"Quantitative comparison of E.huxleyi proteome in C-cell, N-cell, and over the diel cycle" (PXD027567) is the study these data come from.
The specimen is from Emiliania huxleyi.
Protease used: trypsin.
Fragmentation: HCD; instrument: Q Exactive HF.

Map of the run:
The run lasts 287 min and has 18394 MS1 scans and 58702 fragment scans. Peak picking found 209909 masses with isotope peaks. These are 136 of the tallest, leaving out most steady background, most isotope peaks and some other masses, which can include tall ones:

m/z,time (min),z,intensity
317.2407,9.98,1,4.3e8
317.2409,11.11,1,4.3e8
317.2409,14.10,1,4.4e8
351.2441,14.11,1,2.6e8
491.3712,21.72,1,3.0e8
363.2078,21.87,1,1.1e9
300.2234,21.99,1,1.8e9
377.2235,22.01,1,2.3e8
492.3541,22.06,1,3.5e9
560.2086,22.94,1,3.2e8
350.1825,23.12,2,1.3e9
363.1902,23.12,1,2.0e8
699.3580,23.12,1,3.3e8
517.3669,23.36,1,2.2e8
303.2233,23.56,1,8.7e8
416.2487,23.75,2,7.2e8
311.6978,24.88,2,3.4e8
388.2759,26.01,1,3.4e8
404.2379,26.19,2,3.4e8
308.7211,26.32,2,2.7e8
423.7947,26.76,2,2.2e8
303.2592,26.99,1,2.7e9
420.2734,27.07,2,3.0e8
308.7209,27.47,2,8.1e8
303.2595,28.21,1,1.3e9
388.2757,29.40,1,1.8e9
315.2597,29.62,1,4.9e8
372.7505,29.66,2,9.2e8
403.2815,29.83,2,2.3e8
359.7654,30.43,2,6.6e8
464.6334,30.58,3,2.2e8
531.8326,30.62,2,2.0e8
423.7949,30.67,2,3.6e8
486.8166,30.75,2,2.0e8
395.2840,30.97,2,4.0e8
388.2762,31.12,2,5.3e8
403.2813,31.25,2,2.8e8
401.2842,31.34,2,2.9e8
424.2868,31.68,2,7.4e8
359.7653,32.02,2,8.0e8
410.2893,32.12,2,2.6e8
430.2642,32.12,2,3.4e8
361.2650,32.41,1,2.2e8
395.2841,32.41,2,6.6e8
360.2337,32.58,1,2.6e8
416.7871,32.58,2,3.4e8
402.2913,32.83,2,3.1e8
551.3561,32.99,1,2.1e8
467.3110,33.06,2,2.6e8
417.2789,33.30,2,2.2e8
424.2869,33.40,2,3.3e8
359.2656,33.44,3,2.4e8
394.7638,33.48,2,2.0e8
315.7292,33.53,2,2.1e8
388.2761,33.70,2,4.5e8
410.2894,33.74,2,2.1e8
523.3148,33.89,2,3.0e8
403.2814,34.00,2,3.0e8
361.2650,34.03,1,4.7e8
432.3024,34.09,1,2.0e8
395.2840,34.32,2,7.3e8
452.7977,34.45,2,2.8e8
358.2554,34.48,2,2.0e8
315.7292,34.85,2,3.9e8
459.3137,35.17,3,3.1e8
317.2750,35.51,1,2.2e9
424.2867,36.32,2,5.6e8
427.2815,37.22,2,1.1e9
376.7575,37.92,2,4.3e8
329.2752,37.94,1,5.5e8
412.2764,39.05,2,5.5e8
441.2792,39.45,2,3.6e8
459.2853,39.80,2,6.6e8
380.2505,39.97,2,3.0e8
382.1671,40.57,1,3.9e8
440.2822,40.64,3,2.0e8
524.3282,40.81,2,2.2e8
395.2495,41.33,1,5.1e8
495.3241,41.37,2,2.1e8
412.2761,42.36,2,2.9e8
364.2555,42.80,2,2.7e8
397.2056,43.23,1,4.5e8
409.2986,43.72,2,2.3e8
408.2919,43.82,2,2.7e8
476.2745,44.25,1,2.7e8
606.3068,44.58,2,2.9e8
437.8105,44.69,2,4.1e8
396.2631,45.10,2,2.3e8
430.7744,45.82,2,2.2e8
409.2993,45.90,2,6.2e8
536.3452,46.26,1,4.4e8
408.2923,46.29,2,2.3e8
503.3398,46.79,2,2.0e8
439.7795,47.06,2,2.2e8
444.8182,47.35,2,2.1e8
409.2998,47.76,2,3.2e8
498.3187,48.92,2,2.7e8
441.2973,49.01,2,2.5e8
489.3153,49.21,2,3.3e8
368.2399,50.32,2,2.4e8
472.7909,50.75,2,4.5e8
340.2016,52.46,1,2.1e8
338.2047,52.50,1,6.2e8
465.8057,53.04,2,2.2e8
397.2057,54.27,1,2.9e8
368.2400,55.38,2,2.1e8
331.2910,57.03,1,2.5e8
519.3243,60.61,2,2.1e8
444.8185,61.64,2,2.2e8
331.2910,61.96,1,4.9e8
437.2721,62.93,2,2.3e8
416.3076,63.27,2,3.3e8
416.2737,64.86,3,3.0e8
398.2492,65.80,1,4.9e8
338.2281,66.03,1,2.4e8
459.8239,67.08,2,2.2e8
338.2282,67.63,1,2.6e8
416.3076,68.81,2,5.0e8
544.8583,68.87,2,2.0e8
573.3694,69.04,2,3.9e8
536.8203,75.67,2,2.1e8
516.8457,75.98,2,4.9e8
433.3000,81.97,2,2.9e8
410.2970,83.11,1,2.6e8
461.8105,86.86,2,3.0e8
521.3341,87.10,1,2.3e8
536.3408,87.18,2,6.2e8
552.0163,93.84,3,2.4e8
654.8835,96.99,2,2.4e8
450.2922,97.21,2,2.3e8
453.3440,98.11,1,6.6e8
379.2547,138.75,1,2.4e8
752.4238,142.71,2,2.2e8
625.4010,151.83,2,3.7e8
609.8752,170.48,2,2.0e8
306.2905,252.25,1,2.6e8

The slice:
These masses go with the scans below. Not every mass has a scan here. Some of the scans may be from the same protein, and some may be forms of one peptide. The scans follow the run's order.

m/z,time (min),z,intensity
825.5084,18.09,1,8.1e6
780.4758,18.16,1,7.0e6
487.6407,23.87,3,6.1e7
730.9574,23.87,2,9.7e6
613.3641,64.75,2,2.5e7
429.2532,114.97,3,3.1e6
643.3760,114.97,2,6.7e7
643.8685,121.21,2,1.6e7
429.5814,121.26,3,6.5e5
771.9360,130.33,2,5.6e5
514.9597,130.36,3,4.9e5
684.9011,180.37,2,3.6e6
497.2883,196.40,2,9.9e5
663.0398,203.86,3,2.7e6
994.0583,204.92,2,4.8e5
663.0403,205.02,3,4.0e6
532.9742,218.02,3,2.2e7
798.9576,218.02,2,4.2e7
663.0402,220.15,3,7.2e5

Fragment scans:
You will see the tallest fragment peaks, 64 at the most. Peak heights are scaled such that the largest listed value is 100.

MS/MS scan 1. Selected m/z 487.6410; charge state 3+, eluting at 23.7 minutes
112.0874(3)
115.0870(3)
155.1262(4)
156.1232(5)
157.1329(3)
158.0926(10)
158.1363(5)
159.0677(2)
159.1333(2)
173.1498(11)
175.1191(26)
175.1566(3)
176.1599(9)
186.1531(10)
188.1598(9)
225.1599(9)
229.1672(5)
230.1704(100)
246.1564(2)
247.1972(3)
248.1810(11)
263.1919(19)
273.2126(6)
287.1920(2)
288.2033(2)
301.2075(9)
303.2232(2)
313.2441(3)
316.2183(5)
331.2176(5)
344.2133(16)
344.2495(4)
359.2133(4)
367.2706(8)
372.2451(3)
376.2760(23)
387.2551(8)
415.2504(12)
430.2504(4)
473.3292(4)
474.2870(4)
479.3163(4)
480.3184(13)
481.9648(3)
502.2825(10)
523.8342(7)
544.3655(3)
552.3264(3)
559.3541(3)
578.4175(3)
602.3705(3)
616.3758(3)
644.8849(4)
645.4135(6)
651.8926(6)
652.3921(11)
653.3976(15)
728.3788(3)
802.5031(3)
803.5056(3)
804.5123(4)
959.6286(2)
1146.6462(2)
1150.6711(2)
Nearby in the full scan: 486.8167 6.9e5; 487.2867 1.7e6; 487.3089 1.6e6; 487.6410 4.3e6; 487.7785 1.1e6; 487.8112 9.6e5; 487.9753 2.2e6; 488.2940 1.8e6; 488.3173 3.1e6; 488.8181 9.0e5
Marked peaks:
230.1704  whole tag
376.2760  y1
344.2133  b1
480.3184  y4(2+)
415.2504  b2
502.2825  b3
367.2706  y2(2+)
387.2551  a2
523.8342  y5(2+)
316.2183  a1
474.2870  a3
481.9648  p-NH3(3+)
559.3541  y6(2+)
728.3788  b5
959.6286  y4
Suggested sequence: [+229.1629]-NASPEK[+229.1629]K[+229.1629]
Posterior probability: 98%
Alternative assignments: none in contention

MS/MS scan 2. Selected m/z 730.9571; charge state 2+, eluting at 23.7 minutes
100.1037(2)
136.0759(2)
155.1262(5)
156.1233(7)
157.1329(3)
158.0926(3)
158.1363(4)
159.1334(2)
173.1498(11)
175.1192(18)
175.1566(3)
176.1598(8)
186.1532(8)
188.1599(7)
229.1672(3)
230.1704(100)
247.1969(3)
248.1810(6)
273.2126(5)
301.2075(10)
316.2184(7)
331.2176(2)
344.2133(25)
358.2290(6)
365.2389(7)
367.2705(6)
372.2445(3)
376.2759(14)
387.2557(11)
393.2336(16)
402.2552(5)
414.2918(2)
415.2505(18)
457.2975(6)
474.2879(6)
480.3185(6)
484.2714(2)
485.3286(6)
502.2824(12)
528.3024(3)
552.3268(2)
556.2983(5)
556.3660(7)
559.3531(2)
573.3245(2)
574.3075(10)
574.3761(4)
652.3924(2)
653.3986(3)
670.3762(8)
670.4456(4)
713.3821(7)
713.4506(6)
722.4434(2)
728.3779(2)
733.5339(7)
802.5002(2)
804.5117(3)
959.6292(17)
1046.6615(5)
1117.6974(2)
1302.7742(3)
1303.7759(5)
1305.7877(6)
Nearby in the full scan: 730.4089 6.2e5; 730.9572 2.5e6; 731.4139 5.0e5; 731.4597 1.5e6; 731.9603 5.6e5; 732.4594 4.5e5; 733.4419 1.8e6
Same neutral mass as scan 1, at another charge and at about the same time. Recurring here: scan 1's b1, b2, b3, b5, y1, y4, y4(2+) and y6(2+).
Marked peaks:
230.1704  whole tag
344.2133  b1
415.2505  b2
959.6292  y4
376.2759  y1
502.2824  b3
387.2557  a2
733.5339  y2
316.2184  a1
474.2879  a3
480.3185  y4(2+)
1046.6615  y5
722.4434  p-NH3(2+)
728.3779  b5
484.2714  b3-H2O
1117.6974  y6
559.3531  y6(2+)
Suggested sequence: [+229.1629]-NASPEK[+229.1629]K[+229.1629]
Posterior probability: 95%
Alternative assignments: none in contention

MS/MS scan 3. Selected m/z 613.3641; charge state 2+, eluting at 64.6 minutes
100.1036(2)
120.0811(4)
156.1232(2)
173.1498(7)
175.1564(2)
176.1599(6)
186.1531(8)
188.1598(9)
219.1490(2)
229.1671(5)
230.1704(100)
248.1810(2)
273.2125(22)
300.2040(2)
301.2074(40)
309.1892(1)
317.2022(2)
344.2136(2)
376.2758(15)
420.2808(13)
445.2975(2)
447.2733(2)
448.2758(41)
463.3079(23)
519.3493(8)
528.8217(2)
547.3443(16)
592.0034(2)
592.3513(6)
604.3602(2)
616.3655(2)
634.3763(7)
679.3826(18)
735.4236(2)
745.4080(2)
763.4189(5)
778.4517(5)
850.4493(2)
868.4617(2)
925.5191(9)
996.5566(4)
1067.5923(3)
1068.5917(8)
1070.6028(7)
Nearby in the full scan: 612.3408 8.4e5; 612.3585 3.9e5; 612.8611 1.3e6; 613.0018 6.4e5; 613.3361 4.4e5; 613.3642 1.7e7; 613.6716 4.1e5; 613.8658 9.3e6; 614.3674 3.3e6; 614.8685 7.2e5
Marked peaks:
230.1704  whole tag
448.2758  b2
301.2074  b1
463.3079  y2
273.2125  a1
679.3826  y4
547.3443  b3
376.2758  y1
420.2808  a2
925.5191  y6
519.3493  a3
634.3763  b4
592.3513  y3
763.4189  b5
778.4517  y5
120.0811  immonium F
616.3655  b4-H2O
850.4493  b6
735.4236  a5
445.2975  y2-H2O
745.4080  b5-H2O
604.3602  p-H2O(2+)
Suggested sequence: [+229.1629]-AFVSESK[+229.1629]
Posterior probability: 99%
Alternative assignments: none in contention

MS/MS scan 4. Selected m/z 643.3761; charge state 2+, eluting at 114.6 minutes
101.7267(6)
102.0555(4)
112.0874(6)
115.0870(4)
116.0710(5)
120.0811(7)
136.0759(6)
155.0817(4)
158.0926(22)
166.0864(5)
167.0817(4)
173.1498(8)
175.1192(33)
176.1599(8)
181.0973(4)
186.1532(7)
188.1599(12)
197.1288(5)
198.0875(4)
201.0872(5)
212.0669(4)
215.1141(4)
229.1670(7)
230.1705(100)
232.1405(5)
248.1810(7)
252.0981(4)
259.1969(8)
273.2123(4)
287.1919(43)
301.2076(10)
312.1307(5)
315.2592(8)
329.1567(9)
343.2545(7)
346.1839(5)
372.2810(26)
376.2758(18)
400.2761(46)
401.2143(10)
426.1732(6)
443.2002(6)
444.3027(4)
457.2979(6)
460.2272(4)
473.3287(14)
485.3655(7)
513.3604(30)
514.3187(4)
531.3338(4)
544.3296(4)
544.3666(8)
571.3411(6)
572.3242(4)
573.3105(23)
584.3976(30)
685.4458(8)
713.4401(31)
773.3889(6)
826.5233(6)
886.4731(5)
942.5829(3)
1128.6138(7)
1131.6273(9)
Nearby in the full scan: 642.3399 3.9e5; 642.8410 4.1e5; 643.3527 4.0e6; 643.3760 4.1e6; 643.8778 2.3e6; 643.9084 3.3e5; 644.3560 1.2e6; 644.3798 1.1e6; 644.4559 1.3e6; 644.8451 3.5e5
Marked peaks:
230.1705  whole tag
400.2761  b2
287.1919  b1
175.1192  y1
713.4401  b5
513.3604  b3
584.3976  b4
372.2810  a2
573.3105  y5
158.0926  y1-NH3
329.1567  y3-NH3
259.1969  a1
685.4458  a5
485.3655  a3
112.0874  immonium R-NH3
773.3889  y7
826.5233  b6
443.2002  y4-NH3
886.4731  y8
346.1839  y3
201.0872  internal AE
232.1405  y2
215.1141  y2-NH3
102.0555  immonium E
460.2272  y4
Suggested sequence: [+229.1629]-GLLAEINNGR
Posterior probability: 99%
Alternative assignments: none in contention

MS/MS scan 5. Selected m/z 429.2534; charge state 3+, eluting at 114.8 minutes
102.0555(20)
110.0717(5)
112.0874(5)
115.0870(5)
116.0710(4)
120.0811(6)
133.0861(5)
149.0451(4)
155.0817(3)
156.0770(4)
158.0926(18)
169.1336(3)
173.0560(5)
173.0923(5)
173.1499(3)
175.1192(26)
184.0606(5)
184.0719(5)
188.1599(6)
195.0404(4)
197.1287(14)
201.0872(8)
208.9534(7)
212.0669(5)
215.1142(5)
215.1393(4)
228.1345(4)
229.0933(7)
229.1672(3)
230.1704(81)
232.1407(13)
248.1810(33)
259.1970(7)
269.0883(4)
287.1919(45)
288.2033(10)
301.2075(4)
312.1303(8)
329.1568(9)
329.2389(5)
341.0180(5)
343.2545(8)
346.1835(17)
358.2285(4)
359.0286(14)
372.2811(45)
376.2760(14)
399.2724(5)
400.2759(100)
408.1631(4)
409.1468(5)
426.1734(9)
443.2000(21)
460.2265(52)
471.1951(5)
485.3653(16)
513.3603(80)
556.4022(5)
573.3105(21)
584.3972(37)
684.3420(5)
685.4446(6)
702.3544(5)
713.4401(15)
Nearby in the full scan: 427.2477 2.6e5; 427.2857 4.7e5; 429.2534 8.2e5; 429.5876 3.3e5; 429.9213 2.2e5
Same neutral mass as scan 4, in a different charge state and at about the same time. Recurring here: that scan's b3, b4, b5, y1, y2, y3, y4 and y5.
Marked peaks:
400.2759  b2
230.1704  whole tag
513.3603  b3
460.2265  y4
372.2811  a2
287.1919  b1
584.3972  b4
175.1192  y1
573.3105  y5
443.2000  y4-NH3
102.0555  immonium E
158.0926  y1-NH3
346.1835  y3
485.3653  a3
713.4401  b5
232.1407  y2
329.1568  y3-NH3
201.0872  internal AE
259.1970  a1
229.0933  internal NN
685.4446  a5
173.0923  internal AE-CO
112.0874  immonium R-NH3
215.1142  y2-NH3
556.4022  a4
684.3420  y6-H2O
702.3544  y6
228.1345  internal IN
Suggested sequence: [+229.1629]-GLLAEINNGR
Posterior probability: 99%
Alternative assignments: none in contention

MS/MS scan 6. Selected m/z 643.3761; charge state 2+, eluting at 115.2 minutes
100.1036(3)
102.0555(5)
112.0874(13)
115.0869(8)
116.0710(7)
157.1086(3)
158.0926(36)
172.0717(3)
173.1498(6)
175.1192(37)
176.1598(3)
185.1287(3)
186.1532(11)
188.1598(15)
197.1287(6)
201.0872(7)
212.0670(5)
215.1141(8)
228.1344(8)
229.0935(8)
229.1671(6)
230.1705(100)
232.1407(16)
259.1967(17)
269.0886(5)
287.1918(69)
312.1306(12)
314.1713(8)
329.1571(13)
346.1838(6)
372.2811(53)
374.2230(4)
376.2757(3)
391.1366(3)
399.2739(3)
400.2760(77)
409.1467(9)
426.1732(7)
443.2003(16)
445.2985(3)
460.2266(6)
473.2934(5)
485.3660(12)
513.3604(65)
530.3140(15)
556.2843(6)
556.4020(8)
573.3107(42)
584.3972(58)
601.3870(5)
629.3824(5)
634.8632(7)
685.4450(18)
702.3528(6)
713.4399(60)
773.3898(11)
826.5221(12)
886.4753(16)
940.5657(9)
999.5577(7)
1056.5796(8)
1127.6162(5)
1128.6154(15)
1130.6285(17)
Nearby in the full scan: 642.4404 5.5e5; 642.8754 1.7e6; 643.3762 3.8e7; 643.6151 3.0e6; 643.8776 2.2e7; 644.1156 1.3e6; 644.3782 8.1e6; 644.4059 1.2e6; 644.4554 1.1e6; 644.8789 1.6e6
The same precursor as scan 4. The peaks in common include that scan's b6, y1, y2, y3, y4, y5, y7 and y8.
Marked peaks:
230.1705  whole tag
400.2760  b2
287.1918  b1
513.3604  b3
713.4399  b5
584.3972  b4
372.2811  a2
573.3107  y5
175.1192  y1
158.0926  y1-NH3
685.4450  a5
259.1967  a1
443.2003  y4-NH3
232.1407  y2
886.4753  y8
329.1571  y3-NH3
112.0874  immonium R-NH3
826.5221  b6
485.3660  a3
773.3898  y7
940.5657  b7
228.1344  internal IN
215.1141  y2-NH3
229.0935  internal NN
556.4020  a4
314.1713  internal LAE
201.0872  internal AE
634.8632  p-NH3(2+)
999.5577  y9
460.2266  y4
346.1838  y3
702.3528  y6
556.2843  y5-NH3
102.0555  immonium E
172.0717  internal NG
157.1086  y1-H2O
185.1287  internal LA
Suggested sequence: [+229.1629]-GLLAEINNGR
Posterior probability: 99%
Alternative assignments: none in contention

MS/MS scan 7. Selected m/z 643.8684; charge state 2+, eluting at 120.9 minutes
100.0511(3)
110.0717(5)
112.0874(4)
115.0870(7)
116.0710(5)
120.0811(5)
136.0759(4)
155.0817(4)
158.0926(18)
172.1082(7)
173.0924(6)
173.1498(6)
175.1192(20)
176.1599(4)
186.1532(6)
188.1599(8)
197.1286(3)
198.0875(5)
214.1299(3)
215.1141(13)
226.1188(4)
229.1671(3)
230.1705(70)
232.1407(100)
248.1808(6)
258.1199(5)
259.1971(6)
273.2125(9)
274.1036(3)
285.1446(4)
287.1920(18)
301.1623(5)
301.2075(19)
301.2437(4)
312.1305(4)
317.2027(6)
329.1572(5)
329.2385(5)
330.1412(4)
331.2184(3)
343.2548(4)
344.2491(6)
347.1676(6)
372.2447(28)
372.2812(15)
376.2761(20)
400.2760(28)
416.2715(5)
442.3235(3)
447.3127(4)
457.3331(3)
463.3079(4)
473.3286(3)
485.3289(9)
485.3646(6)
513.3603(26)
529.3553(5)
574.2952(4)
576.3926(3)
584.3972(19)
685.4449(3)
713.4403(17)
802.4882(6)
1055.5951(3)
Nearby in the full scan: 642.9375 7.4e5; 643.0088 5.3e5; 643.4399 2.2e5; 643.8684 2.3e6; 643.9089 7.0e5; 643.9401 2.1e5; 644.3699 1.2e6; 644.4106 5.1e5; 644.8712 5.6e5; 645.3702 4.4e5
Against scan 5, this peptide measures about 0.98 Da heavier. The peaks in common include that scan's b1, b2, b3, b4, b5, y1 and y2. Shifted by that mass: scan 5's y3 to 347.1676, y5 to 574.2952.
Marked peaks:
232.1407  y2
230.1705  whole tag
400.2760  b2
513.3603  b3
175.1192  y1
584.3972  b4
287.1920  b1
158.0926  y1-NH3
713.4403  b5
372.2812  a2
215.1141  y2-NH3
347.1676  y3
485.3646  a3
259.1971  a1
329.1572  y3-H2O
574.2952  y5
330.1412  y3-NH3
112.0874  immonium R-NH3
685.4449  a5
1055.5951  b8
214.1299  y2-H2O
Suggested sequence: [+229.1629]-GLLAEINN[+0.9840]GR
Posterior probability: 99%
Alternative assignments: none in contention

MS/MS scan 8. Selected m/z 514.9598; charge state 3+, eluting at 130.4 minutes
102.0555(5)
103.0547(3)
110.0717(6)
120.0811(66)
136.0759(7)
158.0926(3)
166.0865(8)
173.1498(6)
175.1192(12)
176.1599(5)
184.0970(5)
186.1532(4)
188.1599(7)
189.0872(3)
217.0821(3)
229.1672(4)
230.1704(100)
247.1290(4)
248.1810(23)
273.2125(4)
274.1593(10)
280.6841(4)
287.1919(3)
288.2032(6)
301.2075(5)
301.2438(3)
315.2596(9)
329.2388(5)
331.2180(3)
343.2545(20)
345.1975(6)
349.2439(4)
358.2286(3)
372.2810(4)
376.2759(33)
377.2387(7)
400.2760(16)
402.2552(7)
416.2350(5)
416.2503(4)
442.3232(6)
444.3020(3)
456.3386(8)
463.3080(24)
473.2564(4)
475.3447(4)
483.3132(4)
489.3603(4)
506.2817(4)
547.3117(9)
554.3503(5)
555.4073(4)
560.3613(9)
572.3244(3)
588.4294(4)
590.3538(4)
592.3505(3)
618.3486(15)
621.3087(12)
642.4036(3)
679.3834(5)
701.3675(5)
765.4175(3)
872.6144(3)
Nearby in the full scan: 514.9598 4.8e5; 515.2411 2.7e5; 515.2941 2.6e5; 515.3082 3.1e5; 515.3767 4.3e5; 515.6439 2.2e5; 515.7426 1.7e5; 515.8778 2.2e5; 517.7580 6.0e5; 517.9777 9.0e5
Compared with scan 3, this peptide measures about 317.14 Da heavier. The peaks in common include that scan's y1, y2, y3 and y4. Shifted by that mass: scan 3's b1 to 618.3486 (b4 here), b2 to 765.4175 (b5 here).
Marked peaks:
230.1704  whole tag
120.0811  immonium F
376.2759  y1
463.3080  y2
400.2760  b2
618.3486  b4
547.3117  b3
554.3503  b4-CH4SO
679.3834  y4
102.0555  immonium E
372.2810  a2
590.3538  a4
483.3132  b3-CH4SO
592.3505  y3
287.1919  b1
765.4175  b5
Suggested sequence: [+229.1629]-GIM[+15.9949]AFVSESK[+229.1629]
Posterior probability: 99%
Alternative assignments: none in contention

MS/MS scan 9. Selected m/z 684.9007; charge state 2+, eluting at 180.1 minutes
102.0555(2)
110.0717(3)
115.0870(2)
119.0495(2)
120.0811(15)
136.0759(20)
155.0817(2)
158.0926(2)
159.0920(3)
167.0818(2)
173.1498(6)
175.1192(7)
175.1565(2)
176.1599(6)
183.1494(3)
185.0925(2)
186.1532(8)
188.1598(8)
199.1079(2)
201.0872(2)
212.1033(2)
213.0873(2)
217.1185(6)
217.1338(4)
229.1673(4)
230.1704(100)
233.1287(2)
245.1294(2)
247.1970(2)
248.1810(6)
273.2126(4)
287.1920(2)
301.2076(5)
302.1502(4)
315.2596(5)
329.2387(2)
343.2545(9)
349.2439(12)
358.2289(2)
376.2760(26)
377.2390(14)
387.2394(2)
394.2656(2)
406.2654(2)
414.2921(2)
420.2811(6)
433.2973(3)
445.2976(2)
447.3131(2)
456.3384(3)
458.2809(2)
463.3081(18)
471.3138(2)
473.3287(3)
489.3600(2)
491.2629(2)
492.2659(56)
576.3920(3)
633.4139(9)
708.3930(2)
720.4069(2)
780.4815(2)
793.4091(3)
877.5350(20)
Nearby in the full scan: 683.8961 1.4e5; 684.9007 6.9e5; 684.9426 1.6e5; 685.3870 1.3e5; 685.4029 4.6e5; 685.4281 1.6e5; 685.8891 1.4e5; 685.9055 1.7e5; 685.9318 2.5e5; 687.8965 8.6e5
Marked peaks:
230.1704  whole tag
492.2659  b2
376.2760  y1
877.5350  y6
463.3081  y2
120.0811  immonium F
377.2390  b1
349.2439  a1
633.4139  y4
302.1502  internal PFG
793.4091  b5
576.3920  y3
780.4815  y5
445.2976  y2-H2O
Suggested sequence: [+229.1629]-FDPFGLSK[+229.1629]
Posterior probability: 50%
Alternative assignments: [+229.1629]-FDPFGISK[+229.1629] (prob. 50%)
I/L variants: identical fragment masses.

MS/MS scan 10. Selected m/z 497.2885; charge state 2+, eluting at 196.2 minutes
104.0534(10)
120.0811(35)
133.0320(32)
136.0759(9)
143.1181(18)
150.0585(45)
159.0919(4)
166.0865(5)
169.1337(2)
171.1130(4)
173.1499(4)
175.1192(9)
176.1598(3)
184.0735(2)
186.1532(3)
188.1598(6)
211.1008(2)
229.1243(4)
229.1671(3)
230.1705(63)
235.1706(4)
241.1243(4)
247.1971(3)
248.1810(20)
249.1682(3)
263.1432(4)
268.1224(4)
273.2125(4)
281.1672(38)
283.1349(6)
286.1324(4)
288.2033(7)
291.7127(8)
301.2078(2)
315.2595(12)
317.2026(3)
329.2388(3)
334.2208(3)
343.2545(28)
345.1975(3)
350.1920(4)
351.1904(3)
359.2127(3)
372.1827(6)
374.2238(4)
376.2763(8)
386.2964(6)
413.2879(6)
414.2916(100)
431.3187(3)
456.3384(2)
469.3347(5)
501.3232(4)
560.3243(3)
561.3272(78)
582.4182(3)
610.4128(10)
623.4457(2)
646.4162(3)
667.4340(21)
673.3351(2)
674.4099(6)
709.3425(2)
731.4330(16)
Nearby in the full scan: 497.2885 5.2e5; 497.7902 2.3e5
Marked peaks:
414.2916  b2
561.3272  b3
230.1705  whole tag
150.0585  y1
343.2545  b1
667.4340  b5-CH4SO
143.1181  internal LG-CO
731.4330  b5
315.2595  a1
104.0534  immonium M
610.4128  b4-CH4SO
674.4099  b4
386.2964  a2
263.1432  y2
171.1130  internal LG
646.4162  a4
Suggested sequence: [+229.1629]-LAM[+15.9949]LGIM
Posterior probability: 40%
Alternative assignments: [+229.1629]-LAM[+15.9949]IGLM (prob. 40%); [+229.1629]-LAM[+15.9949]IGIM (prob. 15%)
I/L variants: identical fragment masses.

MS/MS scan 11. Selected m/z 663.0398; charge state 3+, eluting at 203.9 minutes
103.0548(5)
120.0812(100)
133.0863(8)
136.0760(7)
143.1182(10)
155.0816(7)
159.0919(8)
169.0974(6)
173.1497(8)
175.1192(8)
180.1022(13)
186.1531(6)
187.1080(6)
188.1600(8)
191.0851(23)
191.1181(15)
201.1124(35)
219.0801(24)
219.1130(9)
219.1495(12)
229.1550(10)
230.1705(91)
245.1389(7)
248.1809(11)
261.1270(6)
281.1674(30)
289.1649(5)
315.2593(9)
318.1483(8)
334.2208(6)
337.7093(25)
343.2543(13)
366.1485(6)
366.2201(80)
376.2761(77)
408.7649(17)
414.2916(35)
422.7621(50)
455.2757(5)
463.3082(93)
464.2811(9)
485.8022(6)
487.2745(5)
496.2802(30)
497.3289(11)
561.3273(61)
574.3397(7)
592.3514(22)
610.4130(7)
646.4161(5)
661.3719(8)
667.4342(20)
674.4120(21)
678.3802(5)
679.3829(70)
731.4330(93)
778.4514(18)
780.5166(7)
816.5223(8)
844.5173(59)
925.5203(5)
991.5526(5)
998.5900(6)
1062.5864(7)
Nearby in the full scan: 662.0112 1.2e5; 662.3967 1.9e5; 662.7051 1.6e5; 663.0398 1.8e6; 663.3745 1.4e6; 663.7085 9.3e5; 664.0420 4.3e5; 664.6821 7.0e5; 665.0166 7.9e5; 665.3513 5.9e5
Against scan 8, this peptide measures about 444.24 Da heavier. Shared peaks include that scan's y1, y2, y3 and y4. Shifted by that mass: scan 8's b1 to 731.4330 (b5 here), b2 to 844.5173 (b6 here), b3 to 991.5526 (b7 here), b4 to 1062.5864 (b8 here).
Marked peaks:
120.0812  immonium F
463.3082  y2
731.4330  b5
230.1705  whole tag
376.2761  y1
679.3829  y4
561.3273  b3
844.5173  b6
414.2916  b2
219.0801  internal AM[+15.9949]
191.0851  internal AM[+15.9949]-CO
592.3514  y3
674.4120  b4
667.4342  b5-CH4SO
778.4514  y5
191.1181  internal AF-CO
343.2543  b1
497.3289  b3-CH4SO
219.1130  internal AF
315.2593  a1
318.1483  internal M[+15.9949]LG
661.3719  y4-H2O
816.5223  a6
780.5166  b6-CH4SO
610.4130  b4-CH4SO
574.3397  y3-H2O
1062.5864  b8
187.1080  internal VS
366.1485  internal M[+15.9949]AF
261.1270  internal M[+15.9949]L
169.0974  internal VS-H2O
998.5900  b8-CH4SO
991.5526  b7
646.4161  a4
925.5203  y6
Suggested sequence: [+229.1629]-LAM[+15.9949]LGIM[+15.9949]AFVSESK[+229.1629]
Posterior probability: 99%
Alternative assignments: none in contention

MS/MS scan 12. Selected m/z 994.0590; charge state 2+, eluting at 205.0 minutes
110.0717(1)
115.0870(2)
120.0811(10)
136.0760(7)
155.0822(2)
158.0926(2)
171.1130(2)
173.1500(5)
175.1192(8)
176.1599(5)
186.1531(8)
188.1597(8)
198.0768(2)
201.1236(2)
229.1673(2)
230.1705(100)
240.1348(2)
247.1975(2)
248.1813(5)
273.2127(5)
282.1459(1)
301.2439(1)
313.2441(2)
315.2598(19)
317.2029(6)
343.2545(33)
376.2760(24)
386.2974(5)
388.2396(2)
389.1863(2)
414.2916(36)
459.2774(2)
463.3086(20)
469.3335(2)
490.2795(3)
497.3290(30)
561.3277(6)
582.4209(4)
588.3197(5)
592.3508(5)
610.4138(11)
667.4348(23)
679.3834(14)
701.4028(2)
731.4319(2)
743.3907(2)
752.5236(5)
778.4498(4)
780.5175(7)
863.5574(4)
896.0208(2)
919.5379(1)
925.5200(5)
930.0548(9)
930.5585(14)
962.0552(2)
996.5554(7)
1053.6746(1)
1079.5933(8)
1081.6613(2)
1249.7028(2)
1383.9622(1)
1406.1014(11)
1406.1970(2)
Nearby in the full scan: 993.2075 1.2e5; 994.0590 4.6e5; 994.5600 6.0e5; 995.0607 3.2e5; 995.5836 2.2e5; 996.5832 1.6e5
The same neutral mass as scan 11, at another charge. The peaks in common include scan 11's b3, b5, y1, y2, y3, y4, y5 and y6.
Marked peaks:
230.1705  whole tag
414.2916  b2
343.2545  b1
497.3290  b3-CH4SO
376.2760  y1
667.4348  b5-CH4SO
463.3086  y2
315.2598  a1
679.3834  y4
610.4138  b4-CH4SO
120.0811  immonium F
1079.5933  y8-CH4SO
996.5554  y7
780.5175  b6-CH4SO
561.3277  b3
592.3508  y3
386.2974  a2
925.5200  y6
778.4498  y5
962.0552  p-CH4SO(2+)
1249.7028  y10-CH4SO
731.4319  b5
389.1863  internal AM[+15.9949]LG
Suggested sequence: [+229.1629]-LAM[+15.9949]LGIM[+15.9949]AFVSESK[+229.1629]
Posterior probability: 99%
Alternative assignments: none in contention

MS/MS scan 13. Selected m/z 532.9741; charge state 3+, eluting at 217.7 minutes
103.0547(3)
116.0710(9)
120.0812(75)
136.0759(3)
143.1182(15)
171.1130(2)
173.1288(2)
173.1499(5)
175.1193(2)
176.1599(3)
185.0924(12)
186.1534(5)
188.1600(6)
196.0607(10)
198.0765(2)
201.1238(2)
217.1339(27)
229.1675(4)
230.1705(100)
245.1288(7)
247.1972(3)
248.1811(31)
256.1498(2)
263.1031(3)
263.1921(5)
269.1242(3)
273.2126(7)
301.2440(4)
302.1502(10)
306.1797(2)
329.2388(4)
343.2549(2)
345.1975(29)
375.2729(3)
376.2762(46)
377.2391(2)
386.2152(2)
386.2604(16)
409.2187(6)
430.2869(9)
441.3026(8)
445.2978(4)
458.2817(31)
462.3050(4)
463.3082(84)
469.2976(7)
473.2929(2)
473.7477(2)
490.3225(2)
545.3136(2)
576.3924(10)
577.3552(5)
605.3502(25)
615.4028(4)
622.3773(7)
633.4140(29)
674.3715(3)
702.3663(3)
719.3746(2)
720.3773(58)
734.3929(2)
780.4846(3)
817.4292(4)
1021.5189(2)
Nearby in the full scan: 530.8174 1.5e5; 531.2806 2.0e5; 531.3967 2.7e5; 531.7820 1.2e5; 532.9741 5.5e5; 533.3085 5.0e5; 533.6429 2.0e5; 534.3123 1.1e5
Marked peaks:
230.1705  whole tag
463.3082  y2
120.0812  immonium F
720.3773  b4
376.2762  y1
458.2817  b2
345.1975  b1
633.4140  y4
217.1339  internal PF-CO
605.3502  b3
143.1182  internal GL-CO
302.1502  internal PFG
576.3924  y3
430.2869  a2
245.1288  internal PF
577.3552  a3
615.4028  y4-H2O
817.4292  b5
445.2978  y2-H2O
780.4846  y5
702.3663  b4-H2O
263.1031  internal FD
201.1238  internal LS
171.1130  internal GL
1021.5189  b7
173.1288  internal LS-CO
Suggested sequence: [+229.1629]-DLFDPFGLSK[+229.1629]
Posterior probability: 99%
Alternative assignments: none in contention

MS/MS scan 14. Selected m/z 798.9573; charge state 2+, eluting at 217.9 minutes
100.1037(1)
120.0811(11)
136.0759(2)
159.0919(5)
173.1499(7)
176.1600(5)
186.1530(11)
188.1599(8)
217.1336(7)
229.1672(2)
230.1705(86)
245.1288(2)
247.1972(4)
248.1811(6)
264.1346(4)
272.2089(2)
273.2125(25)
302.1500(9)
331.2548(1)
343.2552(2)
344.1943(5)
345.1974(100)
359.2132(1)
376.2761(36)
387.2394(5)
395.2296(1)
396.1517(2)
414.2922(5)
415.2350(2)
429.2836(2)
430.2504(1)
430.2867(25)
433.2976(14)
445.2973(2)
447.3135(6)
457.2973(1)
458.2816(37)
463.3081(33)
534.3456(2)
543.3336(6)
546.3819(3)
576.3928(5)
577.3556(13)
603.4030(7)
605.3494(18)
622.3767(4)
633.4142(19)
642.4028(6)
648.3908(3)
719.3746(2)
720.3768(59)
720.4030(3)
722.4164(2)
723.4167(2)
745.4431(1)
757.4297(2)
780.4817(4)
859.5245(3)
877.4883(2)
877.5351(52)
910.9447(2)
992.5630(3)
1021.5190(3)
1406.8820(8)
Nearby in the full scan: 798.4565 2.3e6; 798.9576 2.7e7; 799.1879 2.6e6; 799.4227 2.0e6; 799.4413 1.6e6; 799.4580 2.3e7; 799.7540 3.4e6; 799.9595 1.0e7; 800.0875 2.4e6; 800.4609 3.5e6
The same neutral mass as scan 13, in a different charge state and at about the same time. The peaks in common include that scan's b3, b4, b7, y1, y2, y3, y4 and y5.
Marked peaks:
345.1974  b1
230.1705  whole tag
720.3768  b4
877.5351  y6
458.2816  b2
376.2761  y1
463.3081  y2
430.2867  a2
633.4142  y4
605.3494  b3
577.3556  a3
120.0811  immonium F
302.1500  internal PFG
217.1336  internal PF-CO
576.3928  y3
780.4817  y5
859.5245  y6-H2O
1021.5190  b7
992.5630  y7
245.1288  internal PF
445.2973  y2-H2O
415.2350  internal PFGL
Suggested sequence: [+229.1629]-DLFDPFGLSK[+229.1629]
Posterior probability: 99%
Alternative assignments: none in contention

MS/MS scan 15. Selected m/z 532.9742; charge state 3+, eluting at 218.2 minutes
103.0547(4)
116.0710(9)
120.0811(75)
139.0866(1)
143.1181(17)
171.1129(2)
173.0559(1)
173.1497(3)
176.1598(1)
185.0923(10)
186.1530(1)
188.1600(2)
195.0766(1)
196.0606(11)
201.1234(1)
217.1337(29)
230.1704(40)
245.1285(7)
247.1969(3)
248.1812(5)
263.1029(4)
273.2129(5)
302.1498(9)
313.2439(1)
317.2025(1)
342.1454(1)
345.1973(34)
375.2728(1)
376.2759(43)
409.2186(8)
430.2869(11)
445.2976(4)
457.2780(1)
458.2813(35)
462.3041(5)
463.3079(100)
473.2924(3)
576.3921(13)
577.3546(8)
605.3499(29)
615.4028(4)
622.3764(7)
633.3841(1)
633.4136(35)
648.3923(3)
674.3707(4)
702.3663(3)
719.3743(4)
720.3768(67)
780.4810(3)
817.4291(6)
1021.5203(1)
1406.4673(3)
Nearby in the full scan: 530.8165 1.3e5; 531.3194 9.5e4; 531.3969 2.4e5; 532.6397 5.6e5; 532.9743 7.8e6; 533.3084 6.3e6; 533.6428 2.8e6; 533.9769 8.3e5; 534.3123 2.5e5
Same precursor as scan 13. Recurring here: scan 13's b4, b5, b7, y1, y2, y3, y4 and y5.
Marked peaks:
463.3079  y2
120.0811  immonium F
720.3768  b4
376.2759  y1
230.1704  whole tag
633.4136  y4
458.2813  b2
345.1973  b1
605.3499  b3
217.1337  internal PF-CO
143.1181  internal GL-CO
576.3921  y3
430.2869  a2
302.1498  internal PFG
577.3546  a3
245.1285  internal PF
817.4291  b5
445.2976  y2-H2O
263.1029  internal FD
615.4028  y4-H2O
780.4810  y5
702.3663  b4-H2O
171.1129  internal GL
201.1234  internal LS
317.2025  a1
1021.5203  b7
Suggested sequence: [+229.1629]-DLFDPFGLSK[+229.1629]
Posterior probability: 99%
Alternative assignments: none in contention

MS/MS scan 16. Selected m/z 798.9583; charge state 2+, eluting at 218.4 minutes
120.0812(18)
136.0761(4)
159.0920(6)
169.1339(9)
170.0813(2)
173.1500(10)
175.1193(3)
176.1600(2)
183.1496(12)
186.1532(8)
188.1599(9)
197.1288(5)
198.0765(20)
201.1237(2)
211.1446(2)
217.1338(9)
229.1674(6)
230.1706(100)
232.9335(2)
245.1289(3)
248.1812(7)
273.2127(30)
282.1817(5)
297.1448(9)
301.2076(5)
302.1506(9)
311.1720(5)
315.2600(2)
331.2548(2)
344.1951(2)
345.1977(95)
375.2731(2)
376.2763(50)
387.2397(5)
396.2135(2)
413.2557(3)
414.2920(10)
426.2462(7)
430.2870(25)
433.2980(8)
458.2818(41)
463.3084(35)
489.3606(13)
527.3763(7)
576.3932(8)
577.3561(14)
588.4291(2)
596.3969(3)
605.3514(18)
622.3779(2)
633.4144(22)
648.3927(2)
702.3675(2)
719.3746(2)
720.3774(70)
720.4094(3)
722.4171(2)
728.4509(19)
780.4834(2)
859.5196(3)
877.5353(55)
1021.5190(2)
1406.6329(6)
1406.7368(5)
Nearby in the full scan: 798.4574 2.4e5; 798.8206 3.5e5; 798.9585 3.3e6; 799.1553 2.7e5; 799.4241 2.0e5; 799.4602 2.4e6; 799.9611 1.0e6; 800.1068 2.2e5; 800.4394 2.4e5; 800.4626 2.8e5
Same neutral mass as scan 15, in a different charge state and at about the same time. Recurring here: scan 15's b3, b4, b7, y1, y2, y3, y4 and y5.
Marked peaks:
230.1706  whole tag
345.1977  b1
720.3774  b4
877.5353  y6
376.2763  y1
458.2818  b2
463.3084  y2
430.2870  a2
633.4144  y4
605.3514  b3
120.0812  immonium F
577.3561  a3
302.1506  internal PFG
217.1338  internal PF-CO
576.3932  y3
245.1289  internal PF
859.5196  y6-H2O
1021.5190  b7
702.3675  b4-H2O
780.4834  y5
201.1237  internal LS
Suggested sequence: [+229.1629]-DLFDPFGLSK[+229.1629]
Posterior probability: 99%
Alternative assignments: none in contention

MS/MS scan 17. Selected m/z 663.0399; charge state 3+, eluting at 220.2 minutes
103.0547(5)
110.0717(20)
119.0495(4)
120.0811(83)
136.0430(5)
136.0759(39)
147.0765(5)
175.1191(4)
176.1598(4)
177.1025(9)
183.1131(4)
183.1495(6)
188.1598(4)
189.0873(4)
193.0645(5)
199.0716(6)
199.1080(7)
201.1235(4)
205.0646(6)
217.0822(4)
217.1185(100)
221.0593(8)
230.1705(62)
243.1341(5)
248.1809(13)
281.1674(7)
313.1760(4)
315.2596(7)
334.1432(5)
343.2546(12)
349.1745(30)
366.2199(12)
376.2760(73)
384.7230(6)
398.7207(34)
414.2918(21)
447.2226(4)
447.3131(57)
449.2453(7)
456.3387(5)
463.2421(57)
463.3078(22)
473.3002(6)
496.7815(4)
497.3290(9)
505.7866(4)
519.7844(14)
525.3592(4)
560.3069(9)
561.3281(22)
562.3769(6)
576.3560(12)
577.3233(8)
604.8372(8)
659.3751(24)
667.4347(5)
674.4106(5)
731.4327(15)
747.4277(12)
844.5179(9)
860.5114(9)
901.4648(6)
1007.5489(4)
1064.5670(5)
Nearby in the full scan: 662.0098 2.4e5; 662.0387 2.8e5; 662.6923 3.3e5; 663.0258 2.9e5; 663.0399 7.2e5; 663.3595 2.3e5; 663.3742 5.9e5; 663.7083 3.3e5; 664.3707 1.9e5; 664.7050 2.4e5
The same precursor as scan 11, but 16 min later. Recurring here: scan 11's b1, b2, b3, b4, b5, b6, y1 and y2.
Marked peaks:
120.0811  immonium F
376.2760  y1
230.1705  whole tag
463.3078  y2
561.3281  b3
414.2918  b2
731.4327  b5
343.2546  b1
844.5179  b6
497.3290  b3-CH4SO
315.2596  a1
674.4106  b4
667.4347  b5-CH4SO
Suggested sequence: [+229.1629]-LAM[+15.9949]LGIM[+15.9949]AFVSESK[+229.1629]
Posterior probability: 99%
Alternative assignments: none in contention

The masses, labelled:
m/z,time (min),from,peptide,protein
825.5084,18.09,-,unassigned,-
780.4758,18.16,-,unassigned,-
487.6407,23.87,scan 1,[+229.1629]-NASPEK[+229.1629]K[+229.1629],Lhcf24
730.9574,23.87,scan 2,[+229.1629]-NASPEK[+229.1629]K[+229.1629],Lhcf24
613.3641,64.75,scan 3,[+229.1629]-AFVSESK[+229.1629],Lhcf24
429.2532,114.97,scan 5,[+229.1629]-GLLAEINNGR,Lhcf24
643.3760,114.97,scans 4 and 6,[+229.1629]-GLLAEINNGR,Lhcf24
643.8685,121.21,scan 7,[+229.1629]-GLLAEINN[+0.9840]GR,Lhcf24
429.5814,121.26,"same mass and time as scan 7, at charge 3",[+229.1629]-GLLAEINN[+0.9840]GR,Lhcf24
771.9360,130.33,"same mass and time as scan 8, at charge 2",[+229.1629]-GIM[+15.9949]AFVSESK[+229.1629],Lhcf24
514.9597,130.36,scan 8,[+229.1629]-GIM[+15.9949]AFVSESK[+229.1629],Lhcf24
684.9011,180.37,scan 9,[+229.1629]-FDPFGLSK[+229.1629] (I or L uncertain),Lhcf24
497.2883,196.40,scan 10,[+229.1629]-LAM[+15.9949]LGIM (I or L uncertain),Lhcf24
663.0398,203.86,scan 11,[+229.1629]-LAM[+15.9949]LGIM[+15.9949]AFVSESK[+229.1629],Lhcf24
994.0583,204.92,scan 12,[+229.1629]-LAM[+15.9949]LGIM[+15.9949]AFVSESK[+229.1629],Lhcf24
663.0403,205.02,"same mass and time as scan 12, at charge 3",[+229.1629]-LAM[+15.9949]LGIM[+15.9949]AFVSESK[+229.1629],Lhcf24
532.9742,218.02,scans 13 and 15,[+229.1629]-DLFDPFGLSK[+229.1629],Lhcf24
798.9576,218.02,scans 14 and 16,[+229.1629]-DLFDPFGLSK[+229.1629],Lhcf24
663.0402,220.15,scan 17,[+229.1629]-LAM[+15.9949]LGIM[+15.9949]AFVSESK[+229.1629],Lhcf24

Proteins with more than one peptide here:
- Scans 1, 2, 3, 4, 5, 6, 7, 8, 9, 10, 11, 12, 13, 14, 15, 16 and 17: 8 peptides of Light harvesting protein (Lhcf24, R1DAV6). These scans cover residues 185-201 and 204-227 of its 268 residues.